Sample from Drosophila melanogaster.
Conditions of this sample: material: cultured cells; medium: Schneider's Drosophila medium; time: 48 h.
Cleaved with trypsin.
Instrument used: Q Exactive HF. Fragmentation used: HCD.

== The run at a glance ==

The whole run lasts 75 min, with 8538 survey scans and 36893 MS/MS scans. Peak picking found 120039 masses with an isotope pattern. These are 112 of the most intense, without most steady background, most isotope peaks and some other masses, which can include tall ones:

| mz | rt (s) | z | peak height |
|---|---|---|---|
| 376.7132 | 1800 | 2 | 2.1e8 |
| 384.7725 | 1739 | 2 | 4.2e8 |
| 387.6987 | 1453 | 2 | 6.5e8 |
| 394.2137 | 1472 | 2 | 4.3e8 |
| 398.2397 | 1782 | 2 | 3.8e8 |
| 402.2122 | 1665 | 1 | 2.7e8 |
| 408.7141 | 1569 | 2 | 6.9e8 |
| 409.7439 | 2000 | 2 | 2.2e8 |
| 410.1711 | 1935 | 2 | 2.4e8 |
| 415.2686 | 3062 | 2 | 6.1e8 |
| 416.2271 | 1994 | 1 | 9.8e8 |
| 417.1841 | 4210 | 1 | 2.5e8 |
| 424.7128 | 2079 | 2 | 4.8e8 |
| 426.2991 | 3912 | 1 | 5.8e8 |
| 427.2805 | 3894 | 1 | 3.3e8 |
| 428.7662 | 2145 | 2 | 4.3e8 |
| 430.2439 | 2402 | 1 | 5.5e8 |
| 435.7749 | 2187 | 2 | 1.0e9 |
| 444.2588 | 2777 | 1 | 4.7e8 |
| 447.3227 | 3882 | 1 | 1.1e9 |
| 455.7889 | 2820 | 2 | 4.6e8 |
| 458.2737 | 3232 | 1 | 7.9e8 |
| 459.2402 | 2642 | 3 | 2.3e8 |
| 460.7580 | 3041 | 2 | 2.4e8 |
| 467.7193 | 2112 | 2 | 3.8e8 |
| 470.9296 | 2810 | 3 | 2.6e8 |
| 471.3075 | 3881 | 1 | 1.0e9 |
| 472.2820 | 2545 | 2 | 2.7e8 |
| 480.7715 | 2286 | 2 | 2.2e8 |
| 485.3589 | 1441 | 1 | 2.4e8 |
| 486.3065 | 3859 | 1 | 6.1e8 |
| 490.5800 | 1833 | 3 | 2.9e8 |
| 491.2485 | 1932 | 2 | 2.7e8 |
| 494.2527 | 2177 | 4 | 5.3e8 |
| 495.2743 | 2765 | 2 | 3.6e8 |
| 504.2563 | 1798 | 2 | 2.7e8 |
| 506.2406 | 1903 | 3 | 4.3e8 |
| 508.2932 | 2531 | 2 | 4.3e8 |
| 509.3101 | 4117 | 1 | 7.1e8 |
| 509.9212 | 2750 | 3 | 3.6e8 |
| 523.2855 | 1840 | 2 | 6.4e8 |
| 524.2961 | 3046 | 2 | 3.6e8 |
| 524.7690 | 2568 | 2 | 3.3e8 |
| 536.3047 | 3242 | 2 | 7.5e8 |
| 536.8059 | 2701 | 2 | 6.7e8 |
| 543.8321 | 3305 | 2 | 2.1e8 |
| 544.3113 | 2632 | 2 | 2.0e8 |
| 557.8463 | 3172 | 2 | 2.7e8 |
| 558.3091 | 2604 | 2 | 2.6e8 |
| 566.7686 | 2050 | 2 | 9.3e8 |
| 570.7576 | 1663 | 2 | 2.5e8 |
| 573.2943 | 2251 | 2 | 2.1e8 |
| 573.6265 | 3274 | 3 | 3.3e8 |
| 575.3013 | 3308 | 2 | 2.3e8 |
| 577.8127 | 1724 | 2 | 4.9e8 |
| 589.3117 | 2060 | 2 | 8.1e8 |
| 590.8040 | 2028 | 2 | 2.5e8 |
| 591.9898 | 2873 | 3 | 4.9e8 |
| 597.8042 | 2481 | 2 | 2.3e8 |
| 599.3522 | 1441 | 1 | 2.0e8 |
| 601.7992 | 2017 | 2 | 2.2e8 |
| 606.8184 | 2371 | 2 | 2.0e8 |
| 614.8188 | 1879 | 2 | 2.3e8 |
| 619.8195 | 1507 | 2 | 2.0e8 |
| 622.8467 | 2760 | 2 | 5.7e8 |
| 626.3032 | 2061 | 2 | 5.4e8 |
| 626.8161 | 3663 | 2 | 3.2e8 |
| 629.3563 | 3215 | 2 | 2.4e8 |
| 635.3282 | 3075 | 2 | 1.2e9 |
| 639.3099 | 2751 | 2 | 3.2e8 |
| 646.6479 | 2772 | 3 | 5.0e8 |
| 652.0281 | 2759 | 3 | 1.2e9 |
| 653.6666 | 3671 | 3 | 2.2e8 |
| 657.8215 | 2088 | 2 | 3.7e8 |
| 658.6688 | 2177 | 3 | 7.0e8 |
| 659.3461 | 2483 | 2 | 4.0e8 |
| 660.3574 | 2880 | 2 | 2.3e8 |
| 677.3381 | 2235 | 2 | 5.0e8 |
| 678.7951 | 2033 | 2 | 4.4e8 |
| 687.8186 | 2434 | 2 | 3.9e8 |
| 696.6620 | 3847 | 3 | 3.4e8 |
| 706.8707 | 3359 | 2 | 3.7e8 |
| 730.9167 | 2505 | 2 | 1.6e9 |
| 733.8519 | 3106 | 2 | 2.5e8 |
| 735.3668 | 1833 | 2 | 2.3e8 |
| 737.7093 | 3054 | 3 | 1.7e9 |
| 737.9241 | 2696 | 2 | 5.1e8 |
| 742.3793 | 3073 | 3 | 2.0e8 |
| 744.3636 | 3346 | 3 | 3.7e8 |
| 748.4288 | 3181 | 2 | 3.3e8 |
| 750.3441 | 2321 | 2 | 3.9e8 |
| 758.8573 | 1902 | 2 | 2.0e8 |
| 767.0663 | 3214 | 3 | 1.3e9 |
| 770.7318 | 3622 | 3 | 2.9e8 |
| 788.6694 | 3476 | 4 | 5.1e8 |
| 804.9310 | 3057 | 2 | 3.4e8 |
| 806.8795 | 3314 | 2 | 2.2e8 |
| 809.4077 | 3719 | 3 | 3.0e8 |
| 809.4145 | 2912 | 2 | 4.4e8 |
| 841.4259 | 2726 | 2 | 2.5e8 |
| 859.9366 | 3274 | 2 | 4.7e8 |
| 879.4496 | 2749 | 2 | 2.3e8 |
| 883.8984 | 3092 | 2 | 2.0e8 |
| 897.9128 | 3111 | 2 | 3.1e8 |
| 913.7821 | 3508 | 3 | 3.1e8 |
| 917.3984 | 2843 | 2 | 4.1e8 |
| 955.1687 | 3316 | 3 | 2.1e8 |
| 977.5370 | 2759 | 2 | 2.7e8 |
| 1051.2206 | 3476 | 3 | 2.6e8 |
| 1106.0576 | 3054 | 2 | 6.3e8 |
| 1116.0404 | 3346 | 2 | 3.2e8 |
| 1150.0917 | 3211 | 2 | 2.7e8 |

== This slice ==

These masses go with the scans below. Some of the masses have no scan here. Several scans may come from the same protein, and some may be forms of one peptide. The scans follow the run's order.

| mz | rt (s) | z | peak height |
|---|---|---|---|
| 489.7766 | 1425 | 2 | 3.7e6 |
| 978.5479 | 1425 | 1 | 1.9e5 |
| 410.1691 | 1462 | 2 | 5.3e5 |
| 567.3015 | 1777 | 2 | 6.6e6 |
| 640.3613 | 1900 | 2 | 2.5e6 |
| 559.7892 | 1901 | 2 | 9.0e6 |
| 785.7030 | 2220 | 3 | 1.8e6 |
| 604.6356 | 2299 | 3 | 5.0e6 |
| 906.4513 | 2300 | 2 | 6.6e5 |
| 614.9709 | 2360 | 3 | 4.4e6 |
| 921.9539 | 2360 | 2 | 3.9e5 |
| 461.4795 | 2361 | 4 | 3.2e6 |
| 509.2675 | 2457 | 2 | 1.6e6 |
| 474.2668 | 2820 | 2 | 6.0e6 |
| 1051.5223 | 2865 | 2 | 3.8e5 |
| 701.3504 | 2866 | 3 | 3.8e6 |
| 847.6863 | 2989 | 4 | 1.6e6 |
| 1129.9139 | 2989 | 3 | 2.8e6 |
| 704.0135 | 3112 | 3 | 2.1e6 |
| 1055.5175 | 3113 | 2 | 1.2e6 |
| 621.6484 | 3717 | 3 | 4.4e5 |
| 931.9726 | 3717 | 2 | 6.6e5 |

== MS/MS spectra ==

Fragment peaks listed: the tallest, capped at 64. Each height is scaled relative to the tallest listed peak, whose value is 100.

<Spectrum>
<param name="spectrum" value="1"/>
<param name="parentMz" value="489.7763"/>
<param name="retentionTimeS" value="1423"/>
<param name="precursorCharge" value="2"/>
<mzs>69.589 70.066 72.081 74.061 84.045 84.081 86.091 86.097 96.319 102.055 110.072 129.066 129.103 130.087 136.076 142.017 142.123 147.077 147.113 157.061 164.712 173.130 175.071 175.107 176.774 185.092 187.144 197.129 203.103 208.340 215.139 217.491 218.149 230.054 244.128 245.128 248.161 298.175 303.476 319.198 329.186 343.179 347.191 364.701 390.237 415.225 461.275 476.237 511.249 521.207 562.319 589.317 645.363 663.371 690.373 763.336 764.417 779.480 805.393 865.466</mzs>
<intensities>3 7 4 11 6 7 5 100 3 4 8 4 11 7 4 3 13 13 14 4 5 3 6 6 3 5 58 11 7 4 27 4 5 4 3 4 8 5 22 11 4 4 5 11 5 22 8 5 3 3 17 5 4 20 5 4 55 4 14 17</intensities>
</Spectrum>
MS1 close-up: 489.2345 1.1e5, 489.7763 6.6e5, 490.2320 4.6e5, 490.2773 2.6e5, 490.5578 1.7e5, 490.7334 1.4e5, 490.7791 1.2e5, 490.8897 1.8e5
Ion assignments:
ion	m/z
imm(L/I)	86.097
a2	187.144
y8	764.417
b2	215.139
y7	663.371
y6	562.319
y9	865.466
y1	147.113
b2-H2O	197.129
y1-H2O	129.103
y3	319.198
imm(T)	74.061
y2	248.161
y5	461.275
y1-NH3	130.087
int TT	203.103
imm(K-NH3)	84.081
int TT-CO	175.107
b3-H2O	298.175
int TT-H2O	185.092
y4	390.237
b6	589.317
y7-H2O	645.363
int TAA	244.128
Leading candidate: ITTTTAAATK
Match confidence: 99%
Protein: Phosphotransferase (Hex-A, Q9W330)

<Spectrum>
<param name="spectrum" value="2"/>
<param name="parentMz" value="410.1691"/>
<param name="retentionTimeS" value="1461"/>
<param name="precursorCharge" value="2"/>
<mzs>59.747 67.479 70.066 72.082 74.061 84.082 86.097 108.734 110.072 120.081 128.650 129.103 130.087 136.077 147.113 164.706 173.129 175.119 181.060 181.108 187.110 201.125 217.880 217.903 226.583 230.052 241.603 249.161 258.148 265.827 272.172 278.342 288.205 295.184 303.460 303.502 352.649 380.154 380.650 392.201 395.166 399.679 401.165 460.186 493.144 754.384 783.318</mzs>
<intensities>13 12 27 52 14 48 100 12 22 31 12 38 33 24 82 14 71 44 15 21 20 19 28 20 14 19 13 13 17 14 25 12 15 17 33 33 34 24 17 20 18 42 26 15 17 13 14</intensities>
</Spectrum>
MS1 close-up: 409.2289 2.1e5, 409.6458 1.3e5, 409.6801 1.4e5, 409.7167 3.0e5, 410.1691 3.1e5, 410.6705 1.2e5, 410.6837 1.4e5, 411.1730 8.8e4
Ion assignments: no ion series assigned
Leading candidate: unassigned

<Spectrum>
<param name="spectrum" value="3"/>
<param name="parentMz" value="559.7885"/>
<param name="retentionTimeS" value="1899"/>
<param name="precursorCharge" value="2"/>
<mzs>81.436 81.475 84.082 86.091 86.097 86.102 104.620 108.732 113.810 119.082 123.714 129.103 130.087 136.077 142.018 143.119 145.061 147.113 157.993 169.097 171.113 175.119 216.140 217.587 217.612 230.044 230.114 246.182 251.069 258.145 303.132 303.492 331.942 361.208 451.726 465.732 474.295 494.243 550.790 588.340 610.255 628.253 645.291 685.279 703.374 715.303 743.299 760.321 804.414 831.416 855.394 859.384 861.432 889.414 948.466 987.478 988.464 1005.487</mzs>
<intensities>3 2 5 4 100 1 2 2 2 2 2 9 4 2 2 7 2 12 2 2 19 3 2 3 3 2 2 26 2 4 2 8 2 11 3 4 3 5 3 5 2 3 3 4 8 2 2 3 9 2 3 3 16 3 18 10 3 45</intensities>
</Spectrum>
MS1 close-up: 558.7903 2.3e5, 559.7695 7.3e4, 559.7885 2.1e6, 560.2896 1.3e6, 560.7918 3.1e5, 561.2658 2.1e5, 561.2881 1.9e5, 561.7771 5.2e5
Ion assignments:
ion	m/z
imm(L/I)	86.097
y10	1005.487
y2	246.182
b2	171.113
y9	948.466
y8	861.432
y1	147.113
y3	361.208
y10-H2O	987.478
y7	804.414
y1-H2O	129.103
y6	703.374
a2	143.119
y5	588.340
imm(K-NH3)	84.082
y10-H2O++	494.243
y1-NH3	130.087
b3	258.145
y9-H2O++	465.732
b7	645.291
y10-NH3	988.464
y4	474.295
prec-H2O++	550.790
b9-H2O	855.394
b7-NH3	628.253
int GSGT	303.132
int GS	145.061
Leading candidate: IGSGTDNIDVK
Match confidence: 99%
Protein: C-terminal-binding protein (CtBP, O46036)

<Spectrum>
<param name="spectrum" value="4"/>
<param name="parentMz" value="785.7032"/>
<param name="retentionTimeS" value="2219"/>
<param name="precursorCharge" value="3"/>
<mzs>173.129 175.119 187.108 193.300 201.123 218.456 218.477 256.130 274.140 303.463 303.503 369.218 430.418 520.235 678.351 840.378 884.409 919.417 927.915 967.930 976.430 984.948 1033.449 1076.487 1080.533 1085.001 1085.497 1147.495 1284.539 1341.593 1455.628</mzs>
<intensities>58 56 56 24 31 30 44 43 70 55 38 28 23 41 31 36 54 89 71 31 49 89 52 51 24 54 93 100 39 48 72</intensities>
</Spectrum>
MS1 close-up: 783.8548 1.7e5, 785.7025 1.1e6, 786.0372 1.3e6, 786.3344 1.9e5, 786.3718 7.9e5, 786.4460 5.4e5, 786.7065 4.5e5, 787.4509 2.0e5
Ion assignments:
ion	m/z
y11	1147.495
y21++ iso1	1085.497
y19++	984.948
y9	919.417
y14	1455.628
y18++	927.915
b3	274.140
int SI-CO	173.129
y1	175.119
b2	187.108
y17++	884.409
y21++	1085.001
y10	1033.449
y21-NH3++	1076.487
y19-NH3++	976.430
y13	1341.593
b3-H2O	256.130
y4	520.235
y12	1284.539
y16-NH3++	840.378
int SI	201.123
b4-H2O	369.218
Leading candidate: SVSINSAQLNGHNNGGGLDETDR
Match confidence: 99%
Protein: Phosphotransferase (Hex-A, Q9W330)

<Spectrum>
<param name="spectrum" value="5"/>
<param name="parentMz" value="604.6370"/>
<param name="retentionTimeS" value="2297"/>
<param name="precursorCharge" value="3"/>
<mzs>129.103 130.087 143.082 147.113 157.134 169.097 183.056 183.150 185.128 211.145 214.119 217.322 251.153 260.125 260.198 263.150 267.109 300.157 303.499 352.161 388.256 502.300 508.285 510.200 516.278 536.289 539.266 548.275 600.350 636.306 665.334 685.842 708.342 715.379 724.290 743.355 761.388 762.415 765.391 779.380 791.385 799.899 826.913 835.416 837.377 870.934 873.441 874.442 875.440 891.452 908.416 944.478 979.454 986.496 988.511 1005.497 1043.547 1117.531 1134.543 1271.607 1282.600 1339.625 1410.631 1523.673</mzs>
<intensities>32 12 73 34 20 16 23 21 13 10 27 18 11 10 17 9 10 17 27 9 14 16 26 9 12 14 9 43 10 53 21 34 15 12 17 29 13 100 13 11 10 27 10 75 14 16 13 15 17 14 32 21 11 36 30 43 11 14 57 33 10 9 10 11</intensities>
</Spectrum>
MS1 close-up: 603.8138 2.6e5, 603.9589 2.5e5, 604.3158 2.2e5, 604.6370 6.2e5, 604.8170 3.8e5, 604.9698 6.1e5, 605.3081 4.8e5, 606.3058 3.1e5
Ion assignments:
ion	m/z
y7	762.415
y15++	835.416
b2	143.082
y10	1134.543
y11++	636.306
y9	1005.497
y12++	685.842
y1	147.113
y11	1271.607
y1-H2O	129.103
y13++	743.355
y14++	799.899
b3	214.119
int AL-CO	157.134
y2	260.198
int ALD	300.157
y16++	870.934
y5	502.300
y8-NH3	874.442
y4	388.256
y10-NH3	1117.531
y8	891.452
y8-H2O	873.441
int AL	185.128
y1-NH3	130.087
y14-NH3++	791.385
int HE	267.109
y15-NH3++	826.913
int DVH	352.161
Leading candidate: AAALDVHENEPYNGALK
Match confidence: 99%
Protein: a variant or close relative of C-terminal-binding protein (CtBP, O46036)

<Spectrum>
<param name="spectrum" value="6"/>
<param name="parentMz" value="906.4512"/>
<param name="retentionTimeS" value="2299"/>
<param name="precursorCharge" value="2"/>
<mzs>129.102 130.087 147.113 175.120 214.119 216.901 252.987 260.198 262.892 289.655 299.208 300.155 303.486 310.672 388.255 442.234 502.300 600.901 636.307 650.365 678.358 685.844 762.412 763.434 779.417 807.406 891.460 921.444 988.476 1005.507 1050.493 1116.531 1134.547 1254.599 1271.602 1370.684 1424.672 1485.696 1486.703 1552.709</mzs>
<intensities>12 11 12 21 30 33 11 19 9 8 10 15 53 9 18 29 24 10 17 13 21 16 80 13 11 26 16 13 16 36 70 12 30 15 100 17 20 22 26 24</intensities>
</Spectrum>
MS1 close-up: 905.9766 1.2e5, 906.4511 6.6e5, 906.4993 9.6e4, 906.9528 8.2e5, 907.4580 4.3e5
Same neutral mass as scan 5, at another charge and at about the same time. Shared peaks include that scan's y5, y7, y8, y9, y10, y11, y11++ and y12++.
Ion assignments:
ion	m/z
y11	1271.602
y7	762.412
b10	1050.493
y9	1005.507
y10	1134.547
b3	214.119
b5	442.234
b8	807.406
y13 iso1	1486.703
b15	1552.709
y5	502.300
y13	1485.696
b7	678.358
b13	1424.672
y2	260.198
y4	388.255
y11++	636.307
y12	1370.684
y9-NH3	988.476
y8	891.460
y12++	685.844
int ALD	300.155
y11-NH3	1254.599
b9	921.444
a7	650.365
y10-H2O	1116.531
y1-H2O	129.102
y1	147.113
y1-NH3	130.087
Leading candidate: AAALDVHENEPYNGALK
Match confidence: 99%
Protein: a variant or close relative of C-terminal-binding protein (CtBP, O46036)

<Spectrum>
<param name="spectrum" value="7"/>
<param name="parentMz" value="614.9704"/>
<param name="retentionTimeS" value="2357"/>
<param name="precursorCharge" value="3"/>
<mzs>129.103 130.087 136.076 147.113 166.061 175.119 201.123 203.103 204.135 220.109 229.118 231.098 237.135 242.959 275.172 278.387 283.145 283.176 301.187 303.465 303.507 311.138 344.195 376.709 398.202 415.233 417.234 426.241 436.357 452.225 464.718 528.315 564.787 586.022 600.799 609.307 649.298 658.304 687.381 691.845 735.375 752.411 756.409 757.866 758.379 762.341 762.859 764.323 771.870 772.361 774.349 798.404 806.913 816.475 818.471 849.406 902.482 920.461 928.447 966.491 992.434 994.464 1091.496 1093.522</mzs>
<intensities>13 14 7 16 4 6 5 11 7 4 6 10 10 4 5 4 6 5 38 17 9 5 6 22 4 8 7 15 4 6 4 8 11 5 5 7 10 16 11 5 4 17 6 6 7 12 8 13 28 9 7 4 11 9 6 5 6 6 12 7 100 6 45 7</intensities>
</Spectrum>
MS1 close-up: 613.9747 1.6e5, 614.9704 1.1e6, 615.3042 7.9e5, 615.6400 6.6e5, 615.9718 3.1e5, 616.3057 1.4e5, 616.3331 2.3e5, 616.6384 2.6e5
Ion assignments:
ion	m/z
b8	992.434
b9	1091.496
y3	301.187
b13++	771.870
y7++	376.709
y7	752.411
b11++	658.304
y1	147.113
y8++	426.241
y1-NH3	130.087
b6	764.323
y1-H2O	129.103
a2	203.103
y14++	806.913
b5	649.298
int VH	237.135
b2	231.098
y5	528.315
y4	415.233
b13-H2O++	762.859
y9	966.491
y8-H2O++	417.234
prec-NH3+++	609.307
y2	204.135
int HSIN	452.225
int DI	229.118
int SI	201.123
y3-H2O	283.176
y14-NH3++	798.404
y7-NH3	735.375
y4-NH3	398.202
Leading candidate: TEFDRDIDVHSINPGK
Match confidence: 99%
Protein: Phosphotransferase (Hex-A, Q9W330)

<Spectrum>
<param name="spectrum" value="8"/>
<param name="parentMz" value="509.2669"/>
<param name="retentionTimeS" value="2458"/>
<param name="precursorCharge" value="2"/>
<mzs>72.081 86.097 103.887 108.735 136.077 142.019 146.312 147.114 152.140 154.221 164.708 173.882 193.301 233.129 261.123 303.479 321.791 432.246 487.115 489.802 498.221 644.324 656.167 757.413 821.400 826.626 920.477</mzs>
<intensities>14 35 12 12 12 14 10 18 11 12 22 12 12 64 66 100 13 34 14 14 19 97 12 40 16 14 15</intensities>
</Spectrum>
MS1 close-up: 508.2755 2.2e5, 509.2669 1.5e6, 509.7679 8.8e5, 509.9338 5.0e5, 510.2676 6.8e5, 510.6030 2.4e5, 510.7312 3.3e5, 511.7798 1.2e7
Ion assignments:
ion	m/z
y6	644.324
b2	261.123
a2	233.129
y7	757.413
imm(L/I)	86.097
y4	432.246
int PDGID	498.221
y1	147.114
y8	920.477
imm(Y)	136.077
Leading candidate: PYLPDGIDK
Match confidence: 99%
Protein: C-terminal-binding protein (CtBP, O46036)

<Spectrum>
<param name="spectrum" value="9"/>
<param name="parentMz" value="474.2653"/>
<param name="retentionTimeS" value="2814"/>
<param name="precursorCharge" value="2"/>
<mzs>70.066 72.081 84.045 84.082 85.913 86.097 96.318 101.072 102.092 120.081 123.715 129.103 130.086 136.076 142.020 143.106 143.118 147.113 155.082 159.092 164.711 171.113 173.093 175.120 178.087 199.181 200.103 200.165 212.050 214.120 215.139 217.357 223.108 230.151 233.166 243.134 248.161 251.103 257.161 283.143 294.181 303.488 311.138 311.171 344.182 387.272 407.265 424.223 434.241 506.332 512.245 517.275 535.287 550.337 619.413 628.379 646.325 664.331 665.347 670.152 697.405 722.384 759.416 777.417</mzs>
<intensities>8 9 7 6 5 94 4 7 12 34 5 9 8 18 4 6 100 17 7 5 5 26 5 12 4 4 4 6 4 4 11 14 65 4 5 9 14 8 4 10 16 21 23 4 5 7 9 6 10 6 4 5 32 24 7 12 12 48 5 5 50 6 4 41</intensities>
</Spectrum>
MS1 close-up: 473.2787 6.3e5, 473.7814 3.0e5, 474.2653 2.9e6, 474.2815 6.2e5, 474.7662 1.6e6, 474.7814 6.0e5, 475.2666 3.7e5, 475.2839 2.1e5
Ion assignments:
ion	m/z
a2	143.118
imm(L/I)	86.097
y5	664.331
y6	777.417
y4	535.287
b2	171.113
y1	147.113
y2	248.161
y5-H2O	646.325
int LE-CO	215.139
y3	434.241
int LE	243.134
y1-H2O	129.103
y1-NH3	130.086
imm(E-H2O)	84.045
imm(K-NH3)	84.082
imm(W)	159.092
int LET	344.182
y4-H2O	517.275
y2-H2O	230.151
Leading candidate: GLLETWTK
Match confidence: 99%
Protein: Phosphotransferase (Hex-A, Q9W330)

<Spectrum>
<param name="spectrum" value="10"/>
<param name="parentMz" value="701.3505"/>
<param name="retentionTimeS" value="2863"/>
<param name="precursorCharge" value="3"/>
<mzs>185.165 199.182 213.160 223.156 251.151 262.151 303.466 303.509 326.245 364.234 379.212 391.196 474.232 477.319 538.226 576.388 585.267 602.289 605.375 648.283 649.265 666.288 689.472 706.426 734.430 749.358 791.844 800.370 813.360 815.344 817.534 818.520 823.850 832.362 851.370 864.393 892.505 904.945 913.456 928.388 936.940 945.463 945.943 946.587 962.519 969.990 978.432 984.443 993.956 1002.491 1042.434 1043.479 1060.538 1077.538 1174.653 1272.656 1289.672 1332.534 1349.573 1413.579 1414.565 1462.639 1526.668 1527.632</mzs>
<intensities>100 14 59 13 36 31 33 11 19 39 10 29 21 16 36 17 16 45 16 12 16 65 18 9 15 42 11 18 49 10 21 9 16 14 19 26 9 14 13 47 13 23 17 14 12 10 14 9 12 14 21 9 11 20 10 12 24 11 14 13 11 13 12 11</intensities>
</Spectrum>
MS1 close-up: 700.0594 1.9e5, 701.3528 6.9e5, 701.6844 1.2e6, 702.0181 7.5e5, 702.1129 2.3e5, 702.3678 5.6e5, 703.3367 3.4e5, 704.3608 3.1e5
Ion assignments:
ion	m/z
a2	185.165
y5	666.288
b2	213.160
y6	813.360
y7	928.388
y5-CH4SO	602.289
y6-CH4SO	749.358
int LIH	364.234
y4	538.226
int IH	251.151
y2	262.151
y3	391.196
y7-CH4SO	864.393
b11	1289.672
y15++	945.463
y8	1042.434
y4-CH4SO	474.232
b7	817.534
b3	326.245
b6	689.472
b5	576.388
int LLIH	477.319
y5-NH3	649.265
y13-NH3++	823.850
b8	946.587
y13++	832.362
y11-CH4SO	1349.573
y8-CH4SO	978.432
y15-NH3++	936.940
y11	1413.579
int IH-CO	223.156
b11-NH3	1272.656
y5-H2O	648.283
y12	1526.668
int HLQ	379.212
b10	1174.653
Leading candidate: VLLIHLQENNDFQM(ox)ESR
Match confidence: 99%
Protein: Phosphotransferase (Hex-A, Q9W330)

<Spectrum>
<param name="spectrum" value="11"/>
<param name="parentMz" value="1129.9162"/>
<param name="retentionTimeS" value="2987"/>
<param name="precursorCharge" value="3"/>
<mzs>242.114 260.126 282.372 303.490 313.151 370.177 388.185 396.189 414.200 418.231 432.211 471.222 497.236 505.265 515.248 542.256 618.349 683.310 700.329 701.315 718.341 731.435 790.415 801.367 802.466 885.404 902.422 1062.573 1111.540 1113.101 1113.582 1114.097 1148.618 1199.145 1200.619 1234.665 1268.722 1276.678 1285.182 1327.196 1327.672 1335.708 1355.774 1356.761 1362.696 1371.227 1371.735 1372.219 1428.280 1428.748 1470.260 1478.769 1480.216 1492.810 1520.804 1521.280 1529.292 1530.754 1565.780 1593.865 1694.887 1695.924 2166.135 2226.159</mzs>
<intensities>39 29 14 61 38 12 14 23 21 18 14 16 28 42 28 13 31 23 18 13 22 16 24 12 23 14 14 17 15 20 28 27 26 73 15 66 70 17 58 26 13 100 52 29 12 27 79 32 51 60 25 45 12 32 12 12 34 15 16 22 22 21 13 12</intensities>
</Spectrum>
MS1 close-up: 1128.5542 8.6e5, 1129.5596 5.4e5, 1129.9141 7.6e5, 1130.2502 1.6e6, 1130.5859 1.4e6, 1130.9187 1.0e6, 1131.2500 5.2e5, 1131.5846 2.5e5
Ion assignments:
ion	m/z
y26++	1335.708
y27++ iso1	1371.735
y23++	1199.145
y12	1268.722
y24++	1234.665
y25++	1285.182
y13	1355.774
y29++	1478.769
y5	505.265
b3-H2O	242.114
b4-H2O	313.151
y30++	1529.292
y14	1492.810
y6	618.349
b3	260.126
b6-H2O	515.248
y27++	1371.227
y22++	1148.618
y26-NH3++	1327.196
y29-NH3++	1470.260
y8	802.466
y15	1593.865
b8	718.341
b5-H2O	414.200
y21++	1113.101
b8-H2O	700.329
y4	418.231
y20++	1062.573
y25-NH3++	1276.678
y7	731.435
b10-H2O	902.422
int ATTN	388.185
b5	432.211
b8-NH3	701.315
b31++	1521.280
Leading candidate: SATATTNATTATATTTNLTTHSPQQIALLSAAEK
Match confidence: 99%
Protein: Phosphotransferase (Hex-A, Q9W330)

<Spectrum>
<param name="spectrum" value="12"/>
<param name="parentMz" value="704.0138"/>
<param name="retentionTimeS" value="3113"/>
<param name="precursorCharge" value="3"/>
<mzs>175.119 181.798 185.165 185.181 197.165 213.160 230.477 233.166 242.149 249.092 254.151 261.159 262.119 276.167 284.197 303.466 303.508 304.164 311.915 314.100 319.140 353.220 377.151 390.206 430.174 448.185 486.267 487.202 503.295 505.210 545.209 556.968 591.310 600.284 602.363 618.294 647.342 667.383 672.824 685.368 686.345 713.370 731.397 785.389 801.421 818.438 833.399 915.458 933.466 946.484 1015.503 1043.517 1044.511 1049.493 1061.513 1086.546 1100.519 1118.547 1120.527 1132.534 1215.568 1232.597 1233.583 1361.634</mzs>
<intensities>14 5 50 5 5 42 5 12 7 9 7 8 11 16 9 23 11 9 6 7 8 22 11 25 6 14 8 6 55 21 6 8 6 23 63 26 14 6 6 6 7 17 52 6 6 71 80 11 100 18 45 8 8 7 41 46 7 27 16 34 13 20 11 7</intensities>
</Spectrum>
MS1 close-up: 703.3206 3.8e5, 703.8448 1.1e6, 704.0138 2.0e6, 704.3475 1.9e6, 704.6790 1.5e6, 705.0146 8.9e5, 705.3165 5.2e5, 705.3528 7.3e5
Ion assignments:
ion	m/z
y8	933.466
y7	818.438
y5	602.363
y4	503.295
int VL-CO	185.165
int VL	213.160
y10	1118.547
b6	618.294
y3	390.206
b6-H2O	600.284
b5	505.210
y11	1232.597
b7-H2O	713.370
y2	276.167
b4	448.185
y1	175.119
y11-NH3	1215.568
int LF-CO	233.166
b3	377.151
y8-H2O	915.458
int FN	262.119
int GIL	284.197
b2	249.092
int FNG	319.140
y9-H2O	1043.517
y4-NH3	486.267
int LF	261.159
int AGI	242.149
b5-H2O	487.202
b4-H2O	430.174
b7-CH4SO	667.383
Leading candidate: M(ox)TQAGILFNGQDSEVLNTR
Match confidence: 99%
Protein: Phosphotransferase (Hex-A, Q9W330)

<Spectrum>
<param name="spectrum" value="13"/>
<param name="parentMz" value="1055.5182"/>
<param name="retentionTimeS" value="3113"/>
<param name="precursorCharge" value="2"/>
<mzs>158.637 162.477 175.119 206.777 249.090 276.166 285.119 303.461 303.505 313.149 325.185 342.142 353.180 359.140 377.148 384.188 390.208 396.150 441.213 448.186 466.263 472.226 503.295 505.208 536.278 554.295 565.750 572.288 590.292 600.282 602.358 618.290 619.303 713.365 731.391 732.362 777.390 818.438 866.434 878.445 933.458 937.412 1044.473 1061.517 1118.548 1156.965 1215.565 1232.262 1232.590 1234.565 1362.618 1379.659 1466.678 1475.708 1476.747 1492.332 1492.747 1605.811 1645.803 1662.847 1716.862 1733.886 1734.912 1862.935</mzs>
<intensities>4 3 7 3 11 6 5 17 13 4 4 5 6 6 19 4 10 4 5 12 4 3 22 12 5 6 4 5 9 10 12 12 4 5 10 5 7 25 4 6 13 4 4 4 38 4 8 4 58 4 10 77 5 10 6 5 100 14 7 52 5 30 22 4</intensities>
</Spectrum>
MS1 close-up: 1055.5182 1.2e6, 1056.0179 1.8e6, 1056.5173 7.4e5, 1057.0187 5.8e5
The same neutral mass as scan 12, in a different charge state and at about the same time. The peaks in common include scan 12's y2, y3, y4, y5, y7, y8, y10 and y11.
Ion assignments:
ion	m/z
y13	1492.747
y12	1379.659
y11	1232.590
y15	1662.847
y10	1118.548
y16	1733.886
y7	818.438
y4	503.295
b3	377.148
y14	1605.811
y8	933.458
b5	505.208
b6	618.290
b4	448.186
y5	602.358
b2	249.090
b13-NH3	1362.618
b6-H2O	600.282
y13-NH3	1475.708
y6	731.391
y3	390.208
a6	590.292
y11-NH3	1215.565
y15-NH3	1645.803
y1	175.119
y2	276.166
b3-H2O	359.140
b8	878.445
b6-CH4SO	554.295
b7-H2O	713.365
y16-NH3	1716.862
b3-CH4SO	313.149
y9	1061.517
b4-CH4SO	384.188
Leading candidate: M(ox)TQAGILFNGQDSEVLNTR
Match confidence: 99%
Protein: Phosphotransferase (Hex-A, Q9W330)

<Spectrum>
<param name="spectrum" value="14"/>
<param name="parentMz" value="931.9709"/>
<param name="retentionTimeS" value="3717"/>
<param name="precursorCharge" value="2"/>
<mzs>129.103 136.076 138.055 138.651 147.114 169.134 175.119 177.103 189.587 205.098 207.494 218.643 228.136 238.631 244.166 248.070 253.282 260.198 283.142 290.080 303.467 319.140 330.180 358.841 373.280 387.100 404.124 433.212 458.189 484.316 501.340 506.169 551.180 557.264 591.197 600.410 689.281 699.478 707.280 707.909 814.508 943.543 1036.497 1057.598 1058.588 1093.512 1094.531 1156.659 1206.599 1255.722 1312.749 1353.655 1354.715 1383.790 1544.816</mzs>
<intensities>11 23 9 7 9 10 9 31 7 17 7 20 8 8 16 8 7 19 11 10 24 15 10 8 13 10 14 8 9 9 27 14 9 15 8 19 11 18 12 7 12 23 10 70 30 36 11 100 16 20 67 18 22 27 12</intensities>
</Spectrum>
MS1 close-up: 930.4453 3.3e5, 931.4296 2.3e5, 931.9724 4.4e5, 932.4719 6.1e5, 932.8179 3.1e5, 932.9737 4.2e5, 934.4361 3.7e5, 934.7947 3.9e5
Ion assignments:
ion	m/z
y10	1156.659
y9	1057.598
y12	1312.749
a2	177.103
y13	1383.790
y4	501.340
y8	943.543
y11	1255.722
y5	600.410
y2	260.198
y6	699.478
b2	205.098
b3	319.140
int NC[+58.0055]AG	404.124
y3	373.280
b7	707.280
y14	1544.816
y7	814.508
b7-H2O	689.281
y1-H2O	129.103
int C[+58.0055]AG	290.080
int VNED	458.189
y1	147.114
y4-NH3	484.316
int VQ	228.136
b6-NH3	591.197
Leading candidate: GFNC[+58.0055]AGVVNEDVVQLLK
Match confidence: 90%
Protein: Phosphotransferase (Hex-A, Q9W330)

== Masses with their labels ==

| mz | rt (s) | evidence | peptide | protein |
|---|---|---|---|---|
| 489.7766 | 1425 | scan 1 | ITTTTAAATK | Hex-A |
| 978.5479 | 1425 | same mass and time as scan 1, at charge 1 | ITTTTAAATK | Hex-A |
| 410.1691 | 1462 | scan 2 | unknown | - |
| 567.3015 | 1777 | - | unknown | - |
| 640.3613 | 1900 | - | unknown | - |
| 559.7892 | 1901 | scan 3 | IGSGTDNIDVK | CtBP |
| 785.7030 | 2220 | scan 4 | SVSINSAQLNGHNNGGGLDETDR | Hex-A |
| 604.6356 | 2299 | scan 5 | AAALDVHENEPYNGALK | a variant or close relative of CtBP |
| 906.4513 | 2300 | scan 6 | AAALDVHENEPYNGALK | a variant or close relative of CtBP |
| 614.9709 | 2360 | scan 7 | TEFDRDIDVHSINPGK | Hex-A |
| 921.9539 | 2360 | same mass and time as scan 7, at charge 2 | TEFDRDIDVHSINPGK | Hex-A |
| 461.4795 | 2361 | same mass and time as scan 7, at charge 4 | TEFDRDIDVHSINPGK | Hex-A |
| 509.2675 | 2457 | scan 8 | PYLPDGIDK | CtBP |
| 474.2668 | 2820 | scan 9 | GLLETWTK | Hex-A |
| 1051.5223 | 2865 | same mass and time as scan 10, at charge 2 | VLLIHLQENNDFQM(ox)ESR | Hex-A |
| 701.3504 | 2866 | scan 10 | VLLIHLQENNDFQM(ox)ESR | Hex-A |
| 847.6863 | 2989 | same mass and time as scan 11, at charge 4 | SATATTNATTATATTTNLTTHSPQQIALLSAAEK | Hex-A |
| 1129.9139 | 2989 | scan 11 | SATATTNATTATATTTNLTTHSPQQIALLSAAEK | Hex-A |
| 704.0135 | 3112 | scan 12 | M(ox)TQAGILFNGQDSEVLNTR | Hex-A |
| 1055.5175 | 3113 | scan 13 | M(ox)TQAGILFNGQDSEVLNTR | Hex-A |
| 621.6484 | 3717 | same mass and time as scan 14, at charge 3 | GFNC[+58.0055]AGVVNEDVVQLLK | Hex-A |
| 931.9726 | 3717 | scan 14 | GFNC[+58.0055]AGVVNEDVVQLLK | Hex-A |

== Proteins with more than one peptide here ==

- Scans 1, 4, 7, 9, 10, 11, 12, 13 and 14: 8 peptides of Phosphotransferase (Hex-A, Q9W330). These scans cover residues 11-33, 48-91, 165-181, 237-261, 349-364 and 387-405 of its 541 residues.
- Scans 3, 5, 6 and 8: 3 peptides of C-terminal-binding protein (CtBP, O46036) or of its close relatives.